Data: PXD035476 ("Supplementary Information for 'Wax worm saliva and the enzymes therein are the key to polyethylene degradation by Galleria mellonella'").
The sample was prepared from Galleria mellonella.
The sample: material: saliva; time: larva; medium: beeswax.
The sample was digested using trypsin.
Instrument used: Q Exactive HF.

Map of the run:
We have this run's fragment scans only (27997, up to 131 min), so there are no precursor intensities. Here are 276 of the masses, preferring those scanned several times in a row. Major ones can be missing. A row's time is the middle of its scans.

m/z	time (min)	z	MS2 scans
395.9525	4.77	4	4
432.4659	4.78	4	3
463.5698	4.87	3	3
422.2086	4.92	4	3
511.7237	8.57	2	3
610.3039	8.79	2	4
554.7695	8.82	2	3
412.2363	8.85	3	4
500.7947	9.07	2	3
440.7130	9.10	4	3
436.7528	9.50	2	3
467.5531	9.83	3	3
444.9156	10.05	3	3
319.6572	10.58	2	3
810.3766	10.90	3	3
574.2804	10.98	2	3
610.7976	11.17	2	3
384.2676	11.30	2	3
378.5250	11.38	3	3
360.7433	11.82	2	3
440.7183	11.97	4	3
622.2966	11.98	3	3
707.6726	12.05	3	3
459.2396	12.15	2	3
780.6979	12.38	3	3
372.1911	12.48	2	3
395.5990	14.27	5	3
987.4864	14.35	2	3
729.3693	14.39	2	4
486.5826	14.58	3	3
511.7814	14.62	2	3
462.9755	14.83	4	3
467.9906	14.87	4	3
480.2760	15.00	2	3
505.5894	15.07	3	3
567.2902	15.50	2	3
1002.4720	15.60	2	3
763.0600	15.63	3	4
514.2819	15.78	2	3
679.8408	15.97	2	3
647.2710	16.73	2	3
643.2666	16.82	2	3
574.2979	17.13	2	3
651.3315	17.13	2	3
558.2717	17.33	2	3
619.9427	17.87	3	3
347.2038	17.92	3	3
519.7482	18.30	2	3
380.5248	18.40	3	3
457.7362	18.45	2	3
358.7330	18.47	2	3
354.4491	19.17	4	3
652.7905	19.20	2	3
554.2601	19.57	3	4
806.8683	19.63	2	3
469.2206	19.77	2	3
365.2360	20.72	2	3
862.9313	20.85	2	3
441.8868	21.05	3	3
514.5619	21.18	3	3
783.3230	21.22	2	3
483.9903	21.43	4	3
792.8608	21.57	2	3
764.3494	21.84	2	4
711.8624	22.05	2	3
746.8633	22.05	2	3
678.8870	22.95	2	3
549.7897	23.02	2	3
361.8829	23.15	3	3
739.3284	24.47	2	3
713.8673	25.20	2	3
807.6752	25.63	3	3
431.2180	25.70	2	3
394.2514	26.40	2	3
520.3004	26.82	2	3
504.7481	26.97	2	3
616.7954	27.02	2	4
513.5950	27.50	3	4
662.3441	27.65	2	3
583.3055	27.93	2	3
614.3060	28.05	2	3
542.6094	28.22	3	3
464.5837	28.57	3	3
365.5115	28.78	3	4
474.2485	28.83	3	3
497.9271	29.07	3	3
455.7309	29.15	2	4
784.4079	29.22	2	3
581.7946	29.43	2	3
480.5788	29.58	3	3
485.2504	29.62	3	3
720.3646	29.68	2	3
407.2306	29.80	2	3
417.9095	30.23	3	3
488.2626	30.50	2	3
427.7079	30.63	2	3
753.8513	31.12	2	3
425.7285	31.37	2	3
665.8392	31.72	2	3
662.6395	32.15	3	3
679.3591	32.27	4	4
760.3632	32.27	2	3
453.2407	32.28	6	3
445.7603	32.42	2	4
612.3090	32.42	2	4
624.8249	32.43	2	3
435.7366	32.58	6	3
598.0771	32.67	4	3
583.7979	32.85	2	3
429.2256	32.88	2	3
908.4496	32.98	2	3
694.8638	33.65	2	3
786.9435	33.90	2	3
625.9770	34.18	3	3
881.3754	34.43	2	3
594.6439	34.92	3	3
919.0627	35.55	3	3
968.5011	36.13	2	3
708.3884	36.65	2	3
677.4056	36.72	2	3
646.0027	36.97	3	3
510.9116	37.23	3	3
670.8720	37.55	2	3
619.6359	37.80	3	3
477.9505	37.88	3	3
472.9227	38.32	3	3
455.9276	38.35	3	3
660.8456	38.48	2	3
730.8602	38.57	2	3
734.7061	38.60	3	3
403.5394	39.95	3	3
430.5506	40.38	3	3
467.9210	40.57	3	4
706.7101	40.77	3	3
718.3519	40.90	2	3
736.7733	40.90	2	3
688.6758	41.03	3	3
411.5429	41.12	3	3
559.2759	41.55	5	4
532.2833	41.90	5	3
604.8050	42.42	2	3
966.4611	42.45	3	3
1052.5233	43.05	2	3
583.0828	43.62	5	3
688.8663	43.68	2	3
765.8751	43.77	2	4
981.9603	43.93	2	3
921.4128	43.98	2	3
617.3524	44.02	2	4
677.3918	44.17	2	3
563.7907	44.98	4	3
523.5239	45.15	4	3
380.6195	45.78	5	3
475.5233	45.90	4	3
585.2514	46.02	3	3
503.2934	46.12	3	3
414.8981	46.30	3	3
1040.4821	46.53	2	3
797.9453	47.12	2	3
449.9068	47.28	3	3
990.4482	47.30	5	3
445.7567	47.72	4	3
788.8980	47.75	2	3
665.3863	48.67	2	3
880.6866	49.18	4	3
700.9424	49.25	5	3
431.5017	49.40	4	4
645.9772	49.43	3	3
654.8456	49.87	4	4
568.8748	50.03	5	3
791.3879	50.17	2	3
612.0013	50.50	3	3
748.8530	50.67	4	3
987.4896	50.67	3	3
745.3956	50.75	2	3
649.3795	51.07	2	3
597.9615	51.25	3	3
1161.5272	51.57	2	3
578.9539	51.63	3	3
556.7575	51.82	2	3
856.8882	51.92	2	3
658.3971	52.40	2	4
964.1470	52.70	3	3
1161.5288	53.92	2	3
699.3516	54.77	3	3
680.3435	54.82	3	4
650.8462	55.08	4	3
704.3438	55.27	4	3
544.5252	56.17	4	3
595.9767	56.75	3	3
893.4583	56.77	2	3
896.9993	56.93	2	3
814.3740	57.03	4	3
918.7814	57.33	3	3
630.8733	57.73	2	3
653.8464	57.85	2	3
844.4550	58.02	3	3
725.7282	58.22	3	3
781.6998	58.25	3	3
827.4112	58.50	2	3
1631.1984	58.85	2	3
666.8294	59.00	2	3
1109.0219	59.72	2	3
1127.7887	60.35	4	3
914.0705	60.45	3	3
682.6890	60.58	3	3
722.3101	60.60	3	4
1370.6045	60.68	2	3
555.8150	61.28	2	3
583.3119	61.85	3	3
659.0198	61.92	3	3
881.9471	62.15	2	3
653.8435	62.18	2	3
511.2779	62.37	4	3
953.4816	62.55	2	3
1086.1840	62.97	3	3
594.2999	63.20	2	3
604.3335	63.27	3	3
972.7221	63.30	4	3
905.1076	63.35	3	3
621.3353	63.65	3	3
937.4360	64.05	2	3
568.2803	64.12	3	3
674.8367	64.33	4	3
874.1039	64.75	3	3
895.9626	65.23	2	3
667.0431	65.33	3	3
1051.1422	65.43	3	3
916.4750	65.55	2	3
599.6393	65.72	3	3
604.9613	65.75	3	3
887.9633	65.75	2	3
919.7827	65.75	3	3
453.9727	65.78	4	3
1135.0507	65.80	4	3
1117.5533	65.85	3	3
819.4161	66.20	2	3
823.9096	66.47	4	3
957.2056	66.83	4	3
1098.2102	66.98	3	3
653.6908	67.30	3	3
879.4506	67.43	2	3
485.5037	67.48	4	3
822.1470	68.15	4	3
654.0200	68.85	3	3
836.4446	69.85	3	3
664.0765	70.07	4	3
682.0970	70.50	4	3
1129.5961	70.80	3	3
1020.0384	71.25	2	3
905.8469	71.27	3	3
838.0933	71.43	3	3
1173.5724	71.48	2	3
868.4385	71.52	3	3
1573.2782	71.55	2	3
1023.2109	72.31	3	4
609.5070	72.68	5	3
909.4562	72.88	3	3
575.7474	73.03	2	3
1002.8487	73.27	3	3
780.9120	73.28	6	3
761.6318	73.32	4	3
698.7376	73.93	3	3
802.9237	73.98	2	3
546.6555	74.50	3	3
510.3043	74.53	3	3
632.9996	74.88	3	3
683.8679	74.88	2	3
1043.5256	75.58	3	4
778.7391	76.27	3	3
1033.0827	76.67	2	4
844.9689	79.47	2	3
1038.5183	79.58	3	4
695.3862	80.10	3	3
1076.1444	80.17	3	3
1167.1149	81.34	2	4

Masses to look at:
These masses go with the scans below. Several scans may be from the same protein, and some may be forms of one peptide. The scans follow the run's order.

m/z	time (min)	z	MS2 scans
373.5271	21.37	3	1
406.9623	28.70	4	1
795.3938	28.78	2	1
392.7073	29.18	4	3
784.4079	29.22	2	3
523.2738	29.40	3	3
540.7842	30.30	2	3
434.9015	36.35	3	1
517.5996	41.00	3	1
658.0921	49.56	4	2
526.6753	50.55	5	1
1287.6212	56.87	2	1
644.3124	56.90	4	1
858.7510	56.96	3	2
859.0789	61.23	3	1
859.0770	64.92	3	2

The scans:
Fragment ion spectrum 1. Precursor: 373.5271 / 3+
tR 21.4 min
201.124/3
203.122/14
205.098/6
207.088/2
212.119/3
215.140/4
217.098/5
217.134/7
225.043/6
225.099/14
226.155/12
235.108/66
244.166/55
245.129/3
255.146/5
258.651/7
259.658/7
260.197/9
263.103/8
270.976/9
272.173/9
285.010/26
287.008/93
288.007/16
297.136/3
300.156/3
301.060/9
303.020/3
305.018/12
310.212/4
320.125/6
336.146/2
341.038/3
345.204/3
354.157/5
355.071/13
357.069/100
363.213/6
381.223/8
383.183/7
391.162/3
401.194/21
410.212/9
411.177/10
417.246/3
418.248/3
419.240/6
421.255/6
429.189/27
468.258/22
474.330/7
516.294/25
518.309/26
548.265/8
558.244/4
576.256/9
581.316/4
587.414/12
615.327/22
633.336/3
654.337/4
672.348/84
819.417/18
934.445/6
Best hit: IADFGFSHPK
Posterior probability: 99%
From: Apolipophorin isoform X1 (LOC113521068, A0A6J1X726)
Fragment matches: y2-H2O 226.155; y2 244.166; b3 300.156; int(DFG) 320.125; y3-H2O 363.213; y3 381.223; int(ADFG) 391.162; y7 2+ 410.212; int(GFSH) 429.189; y4 468.258; y5 615.327; y6-H2O 654.337; y6 672.348; y7 819.417; y8 934.445

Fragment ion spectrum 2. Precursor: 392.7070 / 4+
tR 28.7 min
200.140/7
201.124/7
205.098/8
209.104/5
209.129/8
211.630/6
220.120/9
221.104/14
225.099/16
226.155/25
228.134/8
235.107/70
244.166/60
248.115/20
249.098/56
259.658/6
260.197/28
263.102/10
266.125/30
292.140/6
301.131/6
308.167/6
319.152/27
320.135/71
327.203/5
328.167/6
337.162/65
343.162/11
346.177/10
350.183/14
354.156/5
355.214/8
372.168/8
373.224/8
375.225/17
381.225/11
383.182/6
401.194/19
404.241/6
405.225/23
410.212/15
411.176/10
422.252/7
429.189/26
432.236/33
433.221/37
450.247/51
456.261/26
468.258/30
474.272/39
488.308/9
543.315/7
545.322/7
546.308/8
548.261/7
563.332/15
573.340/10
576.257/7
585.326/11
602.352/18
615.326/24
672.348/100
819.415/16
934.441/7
Relative to scan 1, this peptide measures about 449.24 Da heavier. Shared peaks include that scan's y2, y3, y4, y5, y6, y7, y7 2+ and y8.
Best hit: QHALIADFGFSHPK
Posterior probability: 99%
From: Apolipophorin isoform X1 (LOC113521068, A0A6J1X726)
Fragment matches: int(FG) 205.098; int(HA) 209.104; int(SH) 225.099; y2-H2O 226.155; int(FS) 235.107; y2 244.166; b2-H2O 248.115; b2-NH3 249.098; int(DF) 263.102; b2 266.125; y5 2+ 308.167; b3-H2O 319.152; b3-NH3 320.135; y6-NH3 2+ 328.167; b3 337.162; int(FSH-H2O) 354.156; int(FSH) 372.168; y3 381.225; y7 2+ 410.212; a4 422.252; int(GFSH) 429.189; b4-H2O 432.236; b4-NH3 433.221; b4 450.247; y4 468.258; b5-H2O 545.322; b5-NH3 546.308; b5 563.332; y5 615.326; y6 672.348; y7 819.415; y8 934.441

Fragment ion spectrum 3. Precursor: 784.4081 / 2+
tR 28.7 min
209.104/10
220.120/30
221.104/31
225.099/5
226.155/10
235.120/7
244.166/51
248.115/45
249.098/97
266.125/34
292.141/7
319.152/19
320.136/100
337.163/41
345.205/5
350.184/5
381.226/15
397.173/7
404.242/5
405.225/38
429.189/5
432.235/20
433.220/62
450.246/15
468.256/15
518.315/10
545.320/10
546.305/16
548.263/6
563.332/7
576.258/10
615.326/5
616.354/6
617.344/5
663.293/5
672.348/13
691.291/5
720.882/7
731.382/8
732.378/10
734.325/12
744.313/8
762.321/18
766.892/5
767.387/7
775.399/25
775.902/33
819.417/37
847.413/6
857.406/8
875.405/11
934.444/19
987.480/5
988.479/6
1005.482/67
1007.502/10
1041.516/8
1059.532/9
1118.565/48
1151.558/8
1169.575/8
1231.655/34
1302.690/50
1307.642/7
The same neutral mass as scan 2, at another charge and at about the same time. The peaks in common include that scan's b5, y2, y3, y4, y5, y6, y7 and y8.
Best hit: QHALIADFGFSHPK
Posterior probability: 99%
From: Apolipophorin isoform X1 (LOC113521068, A0A6J1X726)
Fragment matches: int(HA) 209.104; int(SH) 225.099; y2-H2O 226.155; int(HP) 235.120; y2 244.166; b2-H2O 248.115; b2-NH3 249.098; b2 266.125; b3-H2O 319.152; b3-NH3 320.136; b3 337.163; y3 381.226; int(GFSH) 429.189; b4-H2O 432.235; b4-NH3 433.220; b4 450.246; y4 468.256; b5-H2O 545.320; b5-NH3 546.305; b5 563.332; y5 615.326; b6-H2O 616.354; b6-NH3 617.344; y6 672.348; b7-H2O 731.382; prec-H2O 2+ 775.399; prec-H2O 2+ 13C 775.902; y7 819.417; y8 934.444; y9-H2O 987.480; y9-H2O 13C 988.479; y9 1005.482; y10 1118.565; b11-H2O 1169.575; y11 1231.655; y12 1302.690

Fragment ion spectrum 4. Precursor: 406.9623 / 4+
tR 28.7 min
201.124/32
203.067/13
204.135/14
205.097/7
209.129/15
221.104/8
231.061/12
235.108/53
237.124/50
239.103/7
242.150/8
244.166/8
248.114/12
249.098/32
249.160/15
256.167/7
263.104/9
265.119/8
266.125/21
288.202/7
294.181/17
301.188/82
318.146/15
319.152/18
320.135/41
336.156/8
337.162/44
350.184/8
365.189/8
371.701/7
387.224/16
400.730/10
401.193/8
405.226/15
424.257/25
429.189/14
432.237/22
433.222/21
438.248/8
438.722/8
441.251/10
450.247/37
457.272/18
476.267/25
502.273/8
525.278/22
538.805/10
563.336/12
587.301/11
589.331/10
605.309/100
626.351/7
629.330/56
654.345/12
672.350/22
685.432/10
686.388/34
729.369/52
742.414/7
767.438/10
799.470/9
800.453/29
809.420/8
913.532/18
Relative to scan 3, the neutral mass is about 57.02 Da heavier. Shared peaks include that scan's b2, b3, b4 and b5. Shifted by that mass: that scan's y2 to 301.188, y3 to 438.248, y4 to 525.278, y5 to 672.350, y6 to 729.369.
Best hit: QHALIADFGFSHPK[+57.0215]
Posterior probability: 65%
Lower-ranked matches: QHALIADFGFSH[+57.0215]PK (5%)
The doubt is over which residue is modified.
From: Apolipophorin isoform X1 (LOC113521068, A0A6J1X726), if the peptide is right
Fragment matches under the best match: y1 204.135; b2-H2O 248.114; b2-NH3 249.098; b2 266.125; y2 301.188; b3-H2O 319.152; b3-NH3 320.135; b3 337.162; y6 2+ 365.189; int(GFSH) 429.189; b4-H2O 432.237; b4-NH3 433.222; y3 438.248; y7 2+ 438.722; b4 450.247; y4 525.278; b5 563.336; y5 672.350; y6 729.369

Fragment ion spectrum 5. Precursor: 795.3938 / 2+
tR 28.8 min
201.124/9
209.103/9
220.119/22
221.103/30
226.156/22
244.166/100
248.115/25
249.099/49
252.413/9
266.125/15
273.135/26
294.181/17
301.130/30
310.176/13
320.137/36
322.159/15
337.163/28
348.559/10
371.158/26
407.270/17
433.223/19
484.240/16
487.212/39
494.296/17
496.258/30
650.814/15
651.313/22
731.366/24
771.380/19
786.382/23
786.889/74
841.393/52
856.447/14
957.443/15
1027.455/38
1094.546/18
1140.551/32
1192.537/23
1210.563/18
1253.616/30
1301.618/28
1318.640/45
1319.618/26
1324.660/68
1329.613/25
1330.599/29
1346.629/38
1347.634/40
Against scan 3, this peptide measures about 21.97 Da heavier. Recurring here: that scan's b2, b3 and y2. Moved by the same mass: scan 3's y9 to 1027.455, y10 to 1140.551, y11 to 1253.616, y12 to 1324.660.
Best hit: QHALIADFGFSHPK plus a sodium ion in place of a proton (+21.982 Da), site not determined
Posterior probability: 90%
From: Apolipophorin isoform X1 (LOC113521068, A0A6J1X726)
Fragment matches: int(HA) 209.103; y2-H2O 226.156; y2 244.166; b2-H2O 248.115; b2-NH3 249.099; b2 266.125; b3-NH3 320.137; b3 337.163; b4-NH3 433.223; y13 2+ 731.366; b7 771.380; prec-H2O 2+ 786.382; prec-NH3 2+ 786.889; b9-H2O 957.443; y9 1027.455; y10 1140.551; b11-NH3 1192.537; y11 1253.616; a12 1318.640; y12 1324.660; b12-NH3 1329.613; b12 1346.629; b12 13C 1347.634

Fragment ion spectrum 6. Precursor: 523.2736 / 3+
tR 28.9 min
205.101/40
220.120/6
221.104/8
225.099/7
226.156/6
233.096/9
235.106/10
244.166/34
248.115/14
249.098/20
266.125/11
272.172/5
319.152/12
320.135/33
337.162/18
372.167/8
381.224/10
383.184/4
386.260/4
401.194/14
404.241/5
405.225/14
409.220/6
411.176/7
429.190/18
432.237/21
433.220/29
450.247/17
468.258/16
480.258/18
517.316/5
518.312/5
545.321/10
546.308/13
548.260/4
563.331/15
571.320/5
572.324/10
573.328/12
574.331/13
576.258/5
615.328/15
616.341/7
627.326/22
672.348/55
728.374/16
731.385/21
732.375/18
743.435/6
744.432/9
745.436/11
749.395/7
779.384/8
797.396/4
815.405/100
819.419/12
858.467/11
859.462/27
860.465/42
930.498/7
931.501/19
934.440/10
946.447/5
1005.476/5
Same neutral mass as scan 2, in a different charge state and at about the same time. The peaks in common include scan 2's b5, y2, y3, y4, y5, y6, y7 and y8.
Best hit: QHALIADFGFSHPK
Posterior probability: 99%
From: Apolipophorin isoform X1 (LOC113521068, A0A6J1X726)
Fragment matches: int(SH) 225.099; y2-H2O 226.156; int(FS) 235.106; y2 244.166; b2-H2O 248.115; b2-NH3 249.098; b2 266.125; b3-H2O 319.152; b3-NH3 320.135; b3 337.162; int(FSH) 372.167; y3 381.224; int(GFSH) 429.190; b4-H2O 432.237; b4-NH3 433.220; b4 450.247; y4 468.258; b5-H2O 545.321; b5-NH3 546.308; b5 563.331; y5 615.328; y6 672.348; b7-H2O 731.385; b7-NH3 732.375; b7 749.395; y7 819.419; y8 934.440; y9 1005.476
Probable co-eluting peptide: TMSTFAFSR (2+, m/z 524.25): b2 233.096; y3 409.220; y4 480.258; y5 627.326; y6 728.374; y7 815.405; y8 946.447

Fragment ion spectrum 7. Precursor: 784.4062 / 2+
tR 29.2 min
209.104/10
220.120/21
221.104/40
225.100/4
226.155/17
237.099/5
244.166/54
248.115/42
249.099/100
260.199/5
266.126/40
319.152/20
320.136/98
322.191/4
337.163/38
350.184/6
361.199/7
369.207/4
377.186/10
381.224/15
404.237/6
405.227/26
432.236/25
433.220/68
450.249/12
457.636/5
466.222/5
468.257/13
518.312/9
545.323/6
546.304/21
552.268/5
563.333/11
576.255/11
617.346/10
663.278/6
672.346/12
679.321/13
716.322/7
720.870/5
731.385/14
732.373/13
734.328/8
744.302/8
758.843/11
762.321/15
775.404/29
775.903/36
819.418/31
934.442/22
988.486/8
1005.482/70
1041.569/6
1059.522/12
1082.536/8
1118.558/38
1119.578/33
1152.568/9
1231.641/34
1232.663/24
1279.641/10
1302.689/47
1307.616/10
Same neutral mass as scan 2, at another charge. Shared peaks include that scan's b4, b5, y2, y3, y4, y6, y7 and y8.
Best hit: QHALIADFGFSHPK
Posterior probability: 99%
From: Apolipophorin isoform X1 (LOC113521068, A0A6J1X726)
Fragment matches: int(HA) 209.104; int(SH) 225.100; y2-H2O 226.155; y2 244.166; b2-H2O 248.115; b2-NH3 249.099; b2 266.126; b3-H2O 319.152; b3-NH3 320.136; int(HAL) 322.191; b3 337.163; y3 381.224; b4-H2O 432.236; b4-NH3 433.220; b4 450.249; y4 468.257; b5-H2O 545.323; b5-NH3 546.304; b5 563.333; b6-NH3 617.346; y6 672.346; b7-H2O 731.385; b7-NH3 732.373; prec-H2O 2+ 775.404; prec-H2O 2+ 13C 775.903; y7 819.418; y8 934.442; y9 1005.482; b10-H2O 1082.536; y10 1118.558; y11 1231.641; y12 1302.689; b12-NH3 1307.616

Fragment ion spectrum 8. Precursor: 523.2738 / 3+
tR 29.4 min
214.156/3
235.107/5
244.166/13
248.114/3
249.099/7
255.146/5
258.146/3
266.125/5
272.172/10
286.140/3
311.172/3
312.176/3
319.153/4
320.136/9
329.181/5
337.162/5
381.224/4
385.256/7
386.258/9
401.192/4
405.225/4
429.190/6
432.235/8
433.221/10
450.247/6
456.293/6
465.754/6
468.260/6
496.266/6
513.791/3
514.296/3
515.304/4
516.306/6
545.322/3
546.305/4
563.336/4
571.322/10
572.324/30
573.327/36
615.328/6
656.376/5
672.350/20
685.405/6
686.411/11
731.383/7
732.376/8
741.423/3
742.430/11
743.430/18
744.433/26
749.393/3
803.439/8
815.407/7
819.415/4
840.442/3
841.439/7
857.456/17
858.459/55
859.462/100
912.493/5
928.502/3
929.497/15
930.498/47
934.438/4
The same precursor as scan 6. Shared peaks include scan 6's b7, y2, y3, y4, y5, y6, y7 and y8.
Best hit: QHALIADFGFSHPK
Posterior probability: 99%
From: Apolipophorin isoform X1 (LOC113521068, A0A6J1X726)
Fragment matches: y2 244.166; b2-H2O 248.114; b2-NH3 249.099; b2 266.125; b3-H2O 319.153; b3-NH3 320.136; b3 337.162; y3 381.224; int(GFSH) 429.190; b4-H2O 432.235; b4-NH3 433.221; b4 450.247; y4 468.260; b5-H2O 545.322; b5-NH3 546.305; b5 563.336; y5 615.328; y6 672.350; b7-H2O 731.383; b7-NH3 732.376; b7 749.393; y7 819.415; y8 934.438

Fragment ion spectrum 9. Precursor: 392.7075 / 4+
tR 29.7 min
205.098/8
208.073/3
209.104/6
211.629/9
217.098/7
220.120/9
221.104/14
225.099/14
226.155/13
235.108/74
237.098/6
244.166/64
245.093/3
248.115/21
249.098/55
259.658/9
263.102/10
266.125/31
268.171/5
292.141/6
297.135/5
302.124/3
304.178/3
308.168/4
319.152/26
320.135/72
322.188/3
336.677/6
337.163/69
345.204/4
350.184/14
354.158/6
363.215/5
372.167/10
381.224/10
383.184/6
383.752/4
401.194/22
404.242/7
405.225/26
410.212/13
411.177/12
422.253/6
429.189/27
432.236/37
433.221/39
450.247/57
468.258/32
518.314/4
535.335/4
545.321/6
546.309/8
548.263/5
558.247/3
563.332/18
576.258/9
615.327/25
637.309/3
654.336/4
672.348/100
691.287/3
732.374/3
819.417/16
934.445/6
The same neutral mass as scan 3, in a different charge state. The peaks in common include scan 3's b5, y2, y3, y4, y5, y6, y7 and y8.
Best hit: QHALIADFGFSHPK
Posterior probability: 99%
From: Apolipophorin isoform X1 (LOC113521068, A0A6J1X726)
Fragment matches: int(FG) 205.098; int(HA) 209.104; int(FS-H2O) 217.098; int(SH) 225.099; y2-H2O 226.155; int(FS) 235.108; y2 244.166; b2-H2O 248.115; b2-NH3 249.098; int(DF) 263.102; b2 266.125; y5 2+ 308.168; b3-H2O 319.152; b3-NH3 320.135; int(HAL) 322.188; y6 2+ 336.677; b3 337.163; int(FSH-H2O) 354.158; y3-H2O 363.215; int(FSH) 372.167; y3 381.224; y7 2+ 410.212; a4 422.253; int(GFSH) 429.189; b4-H2O 432.236; b4-NH3 433.221; b4 450.247; y4 468.258; a5 535.335; b5-H2O 545.321; b5-NH3 546.309; b5 563.332; y5 615.327; y6-H2O 654.336; y6 672.348; b7-NH3 732.374; y7 819.417; y8 934.445

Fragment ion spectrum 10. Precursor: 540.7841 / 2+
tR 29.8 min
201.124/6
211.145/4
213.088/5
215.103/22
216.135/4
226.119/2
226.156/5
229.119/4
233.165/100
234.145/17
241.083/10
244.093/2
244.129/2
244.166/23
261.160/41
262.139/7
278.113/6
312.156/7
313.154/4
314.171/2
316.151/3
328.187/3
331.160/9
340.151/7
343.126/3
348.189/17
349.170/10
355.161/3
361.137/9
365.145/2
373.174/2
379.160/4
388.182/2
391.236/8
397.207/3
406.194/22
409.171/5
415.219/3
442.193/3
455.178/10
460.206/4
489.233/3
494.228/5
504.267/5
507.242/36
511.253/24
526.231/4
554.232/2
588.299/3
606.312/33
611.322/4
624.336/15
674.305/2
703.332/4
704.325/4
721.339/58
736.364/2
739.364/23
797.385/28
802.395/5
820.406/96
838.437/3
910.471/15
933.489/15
Best hit: FLVDVTGSDK
Posterior probability: 99%
From: Apolipophorin isoform X1 (LOC113521068, A0A6J1X726)
Fragment matches: int(VT) 201.124; int(VD) 215.103; a2 233.165; y2-H2O 244.129; b2 261.160; y2 262.139; int(VDV) 314.171; int(DVT) 316.151; int(LVD) 328.187; y3-H2O 331.160; y3 349.170; int(TGSD) 361.137; int(DVTG) 373.174; y4-H2O 388.182; y4 406.194; int(VDVT) 415.219; y5-H2O 489.233; y5 507.242; y6-H2O 588.299; y6 606.312; y7-H2O 703.332; y7 721.339; y8-H2O 802.395; y8 820.406; y9 933.489

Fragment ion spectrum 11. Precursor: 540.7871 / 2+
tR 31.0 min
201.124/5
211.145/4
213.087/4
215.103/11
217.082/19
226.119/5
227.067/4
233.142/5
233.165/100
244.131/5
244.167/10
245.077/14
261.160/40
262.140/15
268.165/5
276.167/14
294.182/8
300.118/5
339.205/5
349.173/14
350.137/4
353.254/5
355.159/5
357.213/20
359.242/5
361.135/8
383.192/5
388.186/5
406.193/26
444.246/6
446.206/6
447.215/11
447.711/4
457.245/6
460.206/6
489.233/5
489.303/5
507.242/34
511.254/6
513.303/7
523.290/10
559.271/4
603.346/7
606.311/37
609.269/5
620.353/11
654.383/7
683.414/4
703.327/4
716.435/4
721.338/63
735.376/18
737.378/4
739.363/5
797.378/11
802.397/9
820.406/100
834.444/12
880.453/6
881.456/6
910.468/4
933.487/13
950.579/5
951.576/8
Same precursor as scan 10. The peaks in common include that scan's y2, y3, y4, y5, y6, y7, y8 and y9.
Best hit: FLVDVTGSDK
Posterior probability: 90%
From: Apolipophorin isoform X1 (LOC113521068, A0A6J1X726)
Fragment matches: int(VT) 201.124; int(VD) 215.103; a2 233.165; y2-H2O 244.131; b2 261.160; y2 262.140; y3 349.173; int(TGSD) 361.135; y4-H2O 388.186; y4 406.193; b4-H2O 457.245; y5-H2O 489.233; y5 507.242; y6 606.311; y7-H2O 703.327; y7 721.338; y8-H2O 802.397; y8 820.406; y9 933.487

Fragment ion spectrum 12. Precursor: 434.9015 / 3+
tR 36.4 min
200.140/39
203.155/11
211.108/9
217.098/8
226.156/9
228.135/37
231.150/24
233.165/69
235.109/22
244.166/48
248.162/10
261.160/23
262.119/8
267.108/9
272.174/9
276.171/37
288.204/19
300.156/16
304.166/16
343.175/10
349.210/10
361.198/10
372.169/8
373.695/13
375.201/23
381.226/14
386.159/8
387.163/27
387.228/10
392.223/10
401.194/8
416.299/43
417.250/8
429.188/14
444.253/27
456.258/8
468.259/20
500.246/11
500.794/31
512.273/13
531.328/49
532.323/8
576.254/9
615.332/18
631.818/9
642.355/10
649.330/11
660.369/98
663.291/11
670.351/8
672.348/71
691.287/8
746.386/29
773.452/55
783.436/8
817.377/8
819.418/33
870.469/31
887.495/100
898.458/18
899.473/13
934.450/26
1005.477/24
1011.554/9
Against scan 1, the neutral mass is about 184.12 Da heavier. Shared peaks include that scan's y2, y3, y4, y5, y6, y7 and y8.
Best hit: ALIADFGFSHPK
Posterior probability: 99%
From: Apolipophorin isoform X1 (LOC113521068, A0A6J1X726)
Fragment matches: y2-H2O 226.156; y2 244.166; y3 381.226; y4 468.259; y5 615.332; b7-H2O 670.351; y6 672.348; y7 819.418; y8 934.450; y9 1005.477

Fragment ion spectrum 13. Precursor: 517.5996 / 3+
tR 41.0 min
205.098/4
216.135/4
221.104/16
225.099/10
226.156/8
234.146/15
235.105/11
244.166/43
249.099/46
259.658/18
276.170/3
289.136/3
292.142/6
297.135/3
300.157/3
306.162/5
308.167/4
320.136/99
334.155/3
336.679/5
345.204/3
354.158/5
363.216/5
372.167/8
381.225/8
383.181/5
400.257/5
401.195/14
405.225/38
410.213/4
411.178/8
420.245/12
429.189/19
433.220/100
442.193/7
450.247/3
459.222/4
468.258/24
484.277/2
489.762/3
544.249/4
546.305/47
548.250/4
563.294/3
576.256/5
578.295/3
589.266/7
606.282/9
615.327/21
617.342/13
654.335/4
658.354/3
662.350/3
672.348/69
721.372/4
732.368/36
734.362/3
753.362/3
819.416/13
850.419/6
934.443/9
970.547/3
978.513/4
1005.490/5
Against scan 7, the neutral mass is about 17.02 Da lighter. Shared peaks include that scan's y2, y3, y4, y6, y7, y8 and y9. Shifted by that mass: that scan's b2 to 249.099, b3 to 320.136, b4 to 433.220, b5 to 546.305.
Best hit: [-17.0265]-QHALIADFGFSHPK
Posterior probability: 99%
From: Apolipophorin isoform X1 (LOC113521068, A0A6J1X726)
Fragment matches: int(FG) 205.098; a2 221.104; int(SH) 225.099; y2-H2O 226.156; y2 244.166; b2 249.099; a3 292.142; int(IAD) 300.157; y5 2+ 308.167; b3 320.136; y6 2+ 336.679; int(FSH-H2O) 354.158; y3-H2O 363.216; int(FSH) 372.167; y3 381.225; a4 405.225; y7 2+ 410.213; int(GFSH) 429.189; b4 433.220; y4-H2O 450.247; y4 468.258; b5 546.305; y5 615.327; b6 617.342; y6-H2O 654.335; y6 672.348; b7 732.368; y7 819.416; y8 934.443; y9 1005.490
Probable co-eluting peptide: KSENFFWFKEDSVSVSK (4+, m/z 516.76): b2 216.135; y2 234.146; y4 420.245; b4 459.222; y7 721.372; b6 753.362; y8 850.419; y9 978.513

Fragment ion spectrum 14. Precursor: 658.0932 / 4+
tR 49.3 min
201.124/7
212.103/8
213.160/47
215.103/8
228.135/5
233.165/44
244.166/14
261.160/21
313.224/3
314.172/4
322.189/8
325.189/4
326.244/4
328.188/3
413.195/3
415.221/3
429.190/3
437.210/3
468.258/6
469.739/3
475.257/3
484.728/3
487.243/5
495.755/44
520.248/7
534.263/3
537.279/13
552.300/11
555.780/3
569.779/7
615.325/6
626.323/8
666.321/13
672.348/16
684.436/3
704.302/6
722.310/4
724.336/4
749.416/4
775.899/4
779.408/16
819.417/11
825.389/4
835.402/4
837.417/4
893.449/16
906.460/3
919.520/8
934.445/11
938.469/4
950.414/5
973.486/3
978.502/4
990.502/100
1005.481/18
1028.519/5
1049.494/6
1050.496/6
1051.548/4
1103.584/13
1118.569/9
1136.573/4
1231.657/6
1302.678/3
Relative to scan 3, this peptide measures about 1061.54 Da heavier. Recurring here: that scan's y2, y4, y5, y6, y9, y10, y11 and y12.
Best hit: FLVDVTGSDKQHALIADFGFSHPK
Posterior probability: 99%
From: Apolipophorin isoform X1 (LOC113521068, A0A6J1X726)
Fragment matches: a2 233.165; y2 244.166; b2 261.160; int(VDV) 314.172; int(HAL) 322.189; int(LVD) 328.188; int(VDVT) 415.221; int(GFSH) 429.190; y4 468.258; b4 475.257; y5 615.325; y6 672.348; y14-NH3 2+ 775.899; a9 906.460; b9 934.445; y9 1005.481; y19 2+ 1028.519; y10 1118.569; y11 1231.657; y12 1302.678
Probable co-eluting peptide: VLLPNLEFNTR (2+, m/z 658.38): b2 213.160; b3 326.244; y4 537.279; y5 666.321; y6 779.408; y7 893.449; y8 990.502; y9 1103.584

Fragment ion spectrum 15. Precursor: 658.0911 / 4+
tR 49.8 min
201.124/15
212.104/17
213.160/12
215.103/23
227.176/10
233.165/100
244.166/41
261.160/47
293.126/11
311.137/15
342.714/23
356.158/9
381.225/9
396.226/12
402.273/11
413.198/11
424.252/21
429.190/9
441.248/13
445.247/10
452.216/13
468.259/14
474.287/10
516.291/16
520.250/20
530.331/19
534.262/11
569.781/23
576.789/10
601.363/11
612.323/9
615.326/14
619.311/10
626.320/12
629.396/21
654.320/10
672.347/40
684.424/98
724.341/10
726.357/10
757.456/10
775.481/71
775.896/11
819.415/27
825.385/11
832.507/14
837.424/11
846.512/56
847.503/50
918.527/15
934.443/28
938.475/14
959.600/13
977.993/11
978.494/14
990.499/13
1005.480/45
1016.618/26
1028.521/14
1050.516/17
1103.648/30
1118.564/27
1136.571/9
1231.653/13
Same precursor as scan 14. The peaks in common include scan 14's y2, y4, y5, y6, y9, y10, y11 and y19 2+.
Best hit: FLVDVTGSDKQHALIADFGFSHPK
Posterior probability: 99%
From: Apolipophorin isoform X1 (LOC113521068, A0A6J1X726)
Fragment matches: a2 233.165; y2 244.166; b2 261.160; y3 381.225; int(GFSH) 429.190; y4 468.259; y5 615.326; y6 672.347; y14-NH3 2+ 775.896; y18 2+ 977.993; y18 2+ 13C 978.494; y9 1005.480; y19 2+ 1028.521; y10 1118.564; y11 1231.653

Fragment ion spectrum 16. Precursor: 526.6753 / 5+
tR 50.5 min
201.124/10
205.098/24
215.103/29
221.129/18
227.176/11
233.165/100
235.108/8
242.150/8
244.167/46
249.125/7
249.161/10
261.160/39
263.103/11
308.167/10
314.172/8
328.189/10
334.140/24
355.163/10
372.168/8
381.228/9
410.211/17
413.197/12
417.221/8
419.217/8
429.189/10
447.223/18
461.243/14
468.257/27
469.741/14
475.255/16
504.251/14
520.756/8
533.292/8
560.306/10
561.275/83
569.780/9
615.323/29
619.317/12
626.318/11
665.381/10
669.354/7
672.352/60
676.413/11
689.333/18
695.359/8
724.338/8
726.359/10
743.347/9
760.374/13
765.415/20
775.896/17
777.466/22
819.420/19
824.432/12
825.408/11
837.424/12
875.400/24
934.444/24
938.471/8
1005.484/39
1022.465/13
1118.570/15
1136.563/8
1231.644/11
The same neutral mass as scan 14, in a different charge state. Recurring here: that scan's b9, y2, y4, y5, y6, y9, y10 and y11.
Best hit: FLVDVTGSDKQHALIADFGFSHPK
Posterior probability: 99%
From: Apolipophorin isoform X1 (LOC113521068, A0A6J1X726)
Fragment matches: int(VT) 201.124; int(FG) 205.098; int(VD) 215.103; int(LI) 227.176; a2 233.165; int(FS) 235.108; y2 244.167; b2 261.160; int(DF) 263.103; y5 2+ 308.167; int(VDV) 314.172; int(LVD) 328.189; int(ADF) 334.140; int(FSH) 372.168; y3 381.228; y7 2+ 410.211; int(GFSH) 429.189; int(IADF) 447.223; y4 468.257; b4 475.255; y5 615.323; y6 672.352; y14-NH3 2+ 775.896; b8 819.420; b9 934.444; y9 1005.484; y10 1118.570; y11 1231.644

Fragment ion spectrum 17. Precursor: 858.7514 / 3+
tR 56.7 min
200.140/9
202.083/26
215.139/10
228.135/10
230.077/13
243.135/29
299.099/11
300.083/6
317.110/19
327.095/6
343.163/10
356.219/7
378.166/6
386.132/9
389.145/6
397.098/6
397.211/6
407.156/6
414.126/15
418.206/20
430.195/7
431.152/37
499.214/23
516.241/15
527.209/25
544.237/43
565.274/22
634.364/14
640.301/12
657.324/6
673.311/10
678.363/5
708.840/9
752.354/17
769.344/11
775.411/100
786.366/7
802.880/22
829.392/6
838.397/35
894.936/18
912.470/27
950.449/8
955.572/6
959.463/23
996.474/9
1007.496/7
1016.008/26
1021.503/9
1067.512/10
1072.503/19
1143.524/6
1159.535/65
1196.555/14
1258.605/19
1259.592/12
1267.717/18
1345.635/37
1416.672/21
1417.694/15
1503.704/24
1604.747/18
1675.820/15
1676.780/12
Best hit: NSDNIIEIATSASVSC[+57.0215]HPIFGADR
Posterior probability: 99%
From: Apolipophorin isoform X1 (LOC113521068, A0A6J1X726)
Fragment matches: int(NI-CO) 200.140; b2 202.083; int(IE-CO) 215.139; int(NI) 228.135; int(DN) 230.077; int(IE) 243.135; b3-H2O 299.099; b3-NH3 300.083; b3 317.110; int(DNI) 343.163; int(IIE) 356.219; b4-NH3 414.126; y4 418.206; int(SDNI) 430.195; b4 431.152; a5 516.241; b5-NH3 527.209; b5 544.237; y5 565.274; b6-NH3 640.301; b6 657.324; y6 678.363; y13 2+ 708.840; y14 2+ 752.354; b7-NH3 769.344; y7 775.411; b7 786.366; y15 2+ 802.880; y16-H2O 2+ 829.392; y16 2+ 838.397; y17 2+ 894.936; y8 912.470; y18-H2O 2+ 950.449; y18 2+ 959.463; b19-H2O 2+ 996.474; y19-NH3 2+ 1007.496; y19 2+ 1016.008; y9 1072.503; y10 1159.535; y11 1258.605; y12 1345.635; y13 1416.672; y14 1503.704; y15 1604.747

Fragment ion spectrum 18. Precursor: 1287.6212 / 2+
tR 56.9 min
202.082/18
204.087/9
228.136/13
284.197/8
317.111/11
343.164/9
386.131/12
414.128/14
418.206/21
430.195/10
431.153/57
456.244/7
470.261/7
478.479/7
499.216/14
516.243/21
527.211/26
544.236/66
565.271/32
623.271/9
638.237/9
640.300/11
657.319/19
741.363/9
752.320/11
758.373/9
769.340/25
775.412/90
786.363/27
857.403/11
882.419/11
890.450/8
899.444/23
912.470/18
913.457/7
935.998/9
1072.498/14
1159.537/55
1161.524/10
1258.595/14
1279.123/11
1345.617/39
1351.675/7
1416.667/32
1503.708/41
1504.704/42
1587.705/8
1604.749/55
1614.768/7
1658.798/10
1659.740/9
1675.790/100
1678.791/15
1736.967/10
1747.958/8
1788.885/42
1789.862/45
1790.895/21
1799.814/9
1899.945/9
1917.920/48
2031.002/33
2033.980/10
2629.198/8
Same neutral mass as scan 17, in a different charge state and at about the same time. The peaks in common include that scan's y8, y9, y10, y11, y12, y13, y14 and y15.
Best hit: NSDNIIEIATSASVSC[+57.0215]HPIFGADR
Posterior probability: 99%
From: Apolipophorin isoform X1 (LOC113521068, A0A6J1X726)
Fragment matches: b2 202.082; int(NI) 228.136; b3 317.111; int(DNI) 343.164; b4-NH3 414.128; y4 418.206; int(SDNI) 430.195; b4 431.153; int(DNII) 456.244; int(NIIE) 470.261; a5 516.243; b5-NH3 527.211; b5 544.236; y5 565.271; b6-NH3 640.300; b6 657.319; y7-NH3 758.373; b7-NH3 769.340; y7 775.412; b7 786.363; b8-NH3 882.419; b8 899.444; y8 912.470; y9 1072.498; y10 1159.537; y11 1258.595; prec-NH3 2+ 1279.123; y12 1345.617; y13 1416.667; y14 1503.708; y14 13C 1504.704; y15-NH3 1587.705; y15 1604.749; y16 1675.790; y17 1788.885; b17 1799.814; y18 1917.920; y19 2031.002

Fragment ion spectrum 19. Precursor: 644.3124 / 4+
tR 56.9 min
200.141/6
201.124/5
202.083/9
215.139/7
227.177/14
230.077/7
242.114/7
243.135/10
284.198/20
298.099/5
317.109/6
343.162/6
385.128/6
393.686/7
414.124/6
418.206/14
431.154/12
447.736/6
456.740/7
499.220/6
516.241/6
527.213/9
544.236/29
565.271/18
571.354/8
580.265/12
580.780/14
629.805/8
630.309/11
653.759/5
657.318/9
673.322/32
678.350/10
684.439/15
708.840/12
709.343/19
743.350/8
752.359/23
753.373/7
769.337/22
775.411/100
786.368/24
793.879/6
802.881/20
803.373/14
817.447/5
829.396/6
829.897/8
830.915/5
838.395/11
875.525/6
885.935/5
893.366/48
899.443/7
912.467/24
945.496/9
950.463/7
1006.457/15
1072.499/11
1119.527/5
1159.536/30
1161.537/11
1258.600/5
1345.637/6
Same neutral mass as scan 18, in a different charge state and at about the same time. The peaks in common include scan 18's y4, y5, y7, y8, y9, y10, y11 and y12.
Best hit: NSDNIIEIATSASVSC[+57.0215]HPIFGADR
Posterior probability: 99%
From: Apolipophorin isoform X1 (LOC113521068, A0A6J1X726)
Fragment matches: b2 202.083; int(IE-CO) 215.139; int(II) 227.177; int(DN) 230.077; int(IE) 243.135; int(C[+57.0215]H) 298.099; b3 317.109; int(DNI) 343.162; int(SC[+57.0215]H) 385.128; b4-NH3 414.124; y4 418.206; b4 431.154; y8-H2O 2+ 447.736; y8 2+ 456.740; a5 516.241; b5-NH3 527.213; b5 544.236; y5 565.271; y10 2+ 580.265; y11 2+ 629.805; y11 2+ 13C 630.309; b6 657.318; y12 2+ 673.322; y6 678.350; y13 2+ 708.840; y13 2+ 13C 709.343; y14-H2O 2+ 743.350; y14 2+ 752.359; y21 3+ 753.373; b7-NH3 769.337; y7 775.411; b7 786.368; y15-H2O 2+ 793.879; y15 2+ 802.881; y16-H2O 2+ 829.396; y16-NH3 2+ 829.897; y16 2+ 838.395; y17-H2O 2+ 885.935; b8 899.443; y8 912.467; y18-H2O 2+ 950.463; y9 1072.499; y10 1159.536; y11 1258.600; y12 1345.637

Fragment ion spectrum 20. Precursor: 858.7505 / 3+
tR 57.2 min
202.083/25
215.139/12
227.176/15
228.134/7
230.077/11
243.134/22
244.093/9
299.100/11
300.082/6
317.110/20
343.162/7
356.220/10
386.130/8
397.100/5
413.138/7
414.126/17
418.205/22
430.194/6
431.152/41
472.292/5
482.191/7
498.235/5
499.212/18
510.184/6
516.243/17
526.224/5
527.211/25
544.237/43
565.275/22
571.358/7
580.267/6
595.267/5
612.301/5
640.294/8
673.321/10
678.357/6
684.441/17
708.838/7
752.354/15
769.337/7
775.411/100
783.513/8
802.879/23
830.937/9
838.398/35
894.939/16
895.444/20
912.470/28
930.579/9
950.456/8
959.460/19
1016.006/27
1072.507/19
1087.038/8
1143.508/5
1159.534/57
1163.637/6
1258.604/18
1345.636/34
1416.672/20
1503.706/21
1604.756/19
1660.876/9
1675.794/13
The same neutral mass as scan 18, in a different charge state and at about the same time. Shared peaks include scan 18's y9, y10, y11, y12, y13, y14, y15 and y16.
Best hit: NSDNIIEIATSASVSC[+57.0215]HPIFGADR
Posterior probability: 99%
From: Apolipophorin isoform X1 (LOC113521068, A0A6J1X726)
Fragment matches: b2 202.083; int(IE-CO) 215.139; int(II) 227.176; int(NI) 228.134; int(DN) 230.077; int(IE) 243.134; int(GAD) 244.093; b3-H2O 299.100; b3-NH3 300.082; b3 317.110; int(DNI) 343.162; int(IIE) 356.220; b4-H2O 413.138; b4-NH3 414.126; y4 418.205; int(SDNI) 430.194; b4 431.152; a5 516.243; b5-H2O 526.224; b5-NH3 527.211; b5 544.237; y5 565.275; y10 2+ 580.267; b6-NH3 640.294; y12 2+ 673.321; y6 678.357; y13 2+ 708.838; y14 2+ 752.354; b7-NH3 769.337; y7 775.411; y15 2+ 802.879; y16 2+ 838.398; y17 2+ 894.939; y8-NH3 895.444; y8 912.470; y18-H2O 2+ 950.456; y18 2+ 959.460; y19 2+ 1016.006; y9 1072.507; y10 1159.534; y11 1258.604; y12 1345.636; y13 1416.672; y14 1503.706; y15 1604.756; y16 1675.794

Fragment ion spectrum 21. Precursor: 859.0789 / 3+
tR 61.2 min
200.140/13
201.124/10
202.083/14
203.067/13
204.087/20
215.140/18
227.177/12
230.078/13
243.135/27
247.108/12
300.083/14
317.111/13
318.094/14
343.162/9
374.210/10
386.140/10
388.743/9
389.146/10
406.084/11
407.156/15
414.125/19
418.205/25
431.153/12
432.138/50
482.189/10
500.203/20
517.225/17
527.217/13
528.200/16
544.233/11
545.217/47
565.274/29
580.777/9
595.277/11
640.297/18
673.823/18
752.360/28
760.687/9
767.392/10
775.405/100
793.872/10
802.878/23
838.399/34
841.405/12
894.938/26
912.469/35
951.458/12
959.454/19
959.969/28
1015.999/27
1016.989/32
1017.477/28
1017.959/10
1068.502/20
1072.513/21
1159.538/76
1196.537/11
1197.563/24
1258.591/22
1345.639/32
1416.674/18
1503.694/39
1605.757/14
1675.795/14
Compared with scan 17, this peptide measures about 0.98 Da heavier. The peaks in common include that scan's y11, y12, y14 2+, y15 2+, y16 2+, y17 2+, y18 2+ and y19 2+. Shifted by that mass: scan 17's b2 to 203.067, b3 to 318.094, b4 to 432.138, b5 to 545.217.
Best hit: N[+0.9840]SDNIIEIATSASVSC[+57.0215]HPIFGADR
Posterior probability: 85%
Lower-ranked matches: NSDN[+0.9840]IIEIATSASVSC[+57.0215]HPIFGADR (10%)
The doubt is over which residue is modified.
From: Apolipophorin isoform X1 (LOC113521068, A0A6J1X726)
Fragment matches under the best match: int(DN-CO) 202.083; b2 203.067; int(IE-CO) 215.140; int(II) 227.177; int(DN) 230.078; int(IE) 243.135; b3-H2O 300.083; int(SDN) 317.111; b3 318.094; int(DNI) 343.162; b4-H2O 414.125; y4 418.205; b4 432.138; a5 517.225; b5-H2O 527.217; b5-NH3 528.200; b5 545.217; y5 565.274; b6-H2O 640.297; y14 2+ 752.360; y7 775.405; y15-H2O 2+ 793.872; y15 2+ 802.878; y16 2+ 838.399; y17 2+ 894.938; y8 912.469; y18 2+ 959.454; y19 2+ 1015.999; b10 1072.513; b11 1159.538; y11 1258.591; y12 1345.639; b14 1416.674; b15 1503.694; y16 1675.795

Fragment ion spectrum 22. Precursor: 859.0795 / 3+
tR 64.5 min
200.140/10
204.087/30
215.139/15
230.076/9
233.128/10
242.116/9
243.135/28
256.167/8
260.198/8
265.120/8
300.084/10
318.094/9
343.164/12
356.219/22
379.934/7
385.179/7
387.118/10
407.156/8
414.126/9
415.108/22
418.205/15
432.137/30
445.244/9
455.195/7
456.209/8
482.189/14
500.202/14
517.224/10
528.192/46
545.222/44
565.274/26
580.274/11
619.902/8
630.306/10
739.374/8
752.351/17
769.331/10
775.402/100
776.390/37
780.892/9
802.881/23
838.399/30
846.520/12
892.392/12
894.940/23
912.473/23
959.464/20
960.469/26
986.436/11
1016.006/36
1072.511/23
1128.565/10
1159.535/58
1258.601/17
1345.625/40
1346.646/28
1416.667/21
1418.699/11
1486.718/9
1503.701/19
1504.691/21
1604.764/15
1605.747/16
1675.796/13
Same precursor as scan 21, but 3 min later. Recurring here: scan 21's y12, y14 2+, y15 2+, y16, y16 2+, y17 2+, y18 2+ and y19 2+.
Best hit: N[+0.9840]SDNIIEIATSASVSC[+57.0215]HPIFGADR
Posterior probability: 90%
From: Apolipophorin isoform X1 (LOC113521068, A0A6J1X726)
Fragment matches: int(IE-CO) 215.139; int(DN) 230.076; int(IE) 243.135; b3-H2O 300.084; b3 318.094; int(DNI) 343.164; int(IIE) 356.219; b4-H2O 414.126; b4-NH3 415.108; y4 418.205; b4 432.137; a5 517.224; b5-NH3 528.192; b5 545.222; y5 565.274; y10 2+ 580.274; y14 2+ 752.351; b7-H2O 769.331; y7 775.402; y15 2+ 802.881; y16 2+ 838.399; b17-NH3 2+ 892.392; y17 2+ 894.940; y8 912.473; y18 2+ 959.464; y19 2+ 1016.006; b10 1072.511; b11 1159.535; y11 1258.601; y12 1345.625; b14 1416.667; b15 1503.701; b15 13C 1504.691; y15 1604.764; y16 1675.796

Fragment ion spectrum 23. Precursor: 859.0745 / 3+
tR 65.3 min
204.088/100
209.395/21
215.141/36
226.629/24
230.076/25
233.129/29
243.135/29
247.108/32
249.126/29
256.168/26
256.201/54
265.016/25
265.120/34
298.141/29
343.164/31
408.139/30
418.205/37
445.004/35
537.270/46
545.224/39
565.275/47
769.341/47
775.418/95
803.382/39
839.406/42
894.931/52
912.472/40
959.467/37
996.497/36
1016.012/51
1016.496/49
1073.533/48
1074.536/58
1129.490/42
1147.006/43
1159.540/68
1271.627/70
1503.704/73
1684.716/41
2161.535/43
Same precursor as scan 21, but 4 min later. The peaks in common include scan 21's b15, y4, y5, y7, y8, y17 2+, y18 2+ and y19 2+.
Best hit: N[+0.9840]SDNIIEIATSASVSC[+57.0215]HPIFGADR
Posterior probability: 50%
Lower-ranked matches: NSDN[+0.9840]IIEIATSASVSC[+57.0215]HPIFGADR (35%)
The doubt is over which residue is modified.
From: Apolipophorin isoform X1 (LOC113521068, A0A6J1X726)
Fragment matches under the best match: int(DNI) 343.164; y4 418.205; b5 545.224; y5 565.275; b7-H2O 769.341; y7 775.418; y17 2+ 894.931; y8 912.472; y18 2+ 959.467; y19 2+ 1016.012; b11 1159.540; b15 1503.704

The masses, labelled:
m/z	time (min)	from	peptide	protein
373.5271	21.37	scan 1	IADFGFSHPK	Apolipophorin isoform X1 (A0A6J1X726)
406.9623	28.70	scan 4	QHALIADFGFSHPK[+57.0215] (uncertain)	Apolipophorin isoform X1 (A0A6J1X726), if the peptide is right
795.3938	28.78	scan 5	QHALIADFGFSHPK and a sodium ion in place of a proton (+21.982 Da), position not fixed by the fragments	Apolipophorin isoform X1 (A0A6J1X726)
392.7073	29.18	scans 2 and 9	QHALIADFGFSHPK	Apolipophorin isoform X1 (A0A6J1X726)
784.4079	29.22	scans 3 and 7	QHALIADFGFSHPK	Apolipophorin isoform X1 (A0A6J1X726)
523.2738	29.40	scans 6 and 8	QHALIADFGFSHPK	Apolipophorin isoform X1 (A0A6J1X726)
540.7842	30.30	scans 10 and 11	FLVDVTGSDK	Apolipophorin isoform X1 (A0A6J1X726)
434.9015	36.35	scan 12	ALIADFGFSHPK	Apolipophorin isoform X1 (A0A6J1X726)
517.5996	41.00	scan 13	[-17.0265]-QHALIADFGFSHPK	Apolipophorin isoform X1 (A0A6J1X726)
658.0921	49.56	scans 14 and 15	FLVDVTGSDKQHALIADFGFSHPK	Apolipophorin isoform X1 (A0A6J1X726)
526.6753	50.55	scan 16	FLVDVTGSDKQHALIADFGFSHPK	Apolipophorin isoform X1 (A0A6J1X726)
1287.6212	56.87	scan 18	NSDNIIEIATSASVSC[+57.0215]HPIFGADR	Apolipophorin isoform X1 (A0A6J1X726)
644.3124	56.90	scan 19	NSDNIIEIATSASVSC[+57.0215]HPIFGADR	Apolipophorin isoform X1 (A0A6J1X726)
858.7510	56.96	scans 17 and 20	NSDNIIEIATSASVSC[+57.0215]HPIFGADR	Apolipophorin isoform X1 (A0A6J1X726)
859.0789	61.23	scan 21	N[+0.9840]SDNIIEIATSASVSC[+57.0215]HPIFGADR (site uncertain)	Apolipophorin isoform X1 (A0A6J1X726)
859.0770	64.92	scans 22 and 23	N[+0.9840]SDNIIEIATSASVSC[+57.0215]HPIFGADR	Apolipophorin isoform X1 (A0A6J1X726)

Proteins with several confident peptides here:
- Scans 1, 2, 3, 5, 6, 7, 8, 9, 10, 11, 12, 13, 14, 15, 16, 17, 18, 19, 20, 21, 22 and 23: 6 peptides of Apolipophorin isoform X1 (LOC113521068, A0A6J1X726). These scans cover residues 2188-2211 and 2226-2249 of its 3305 residues. Scan 4 may belong here too.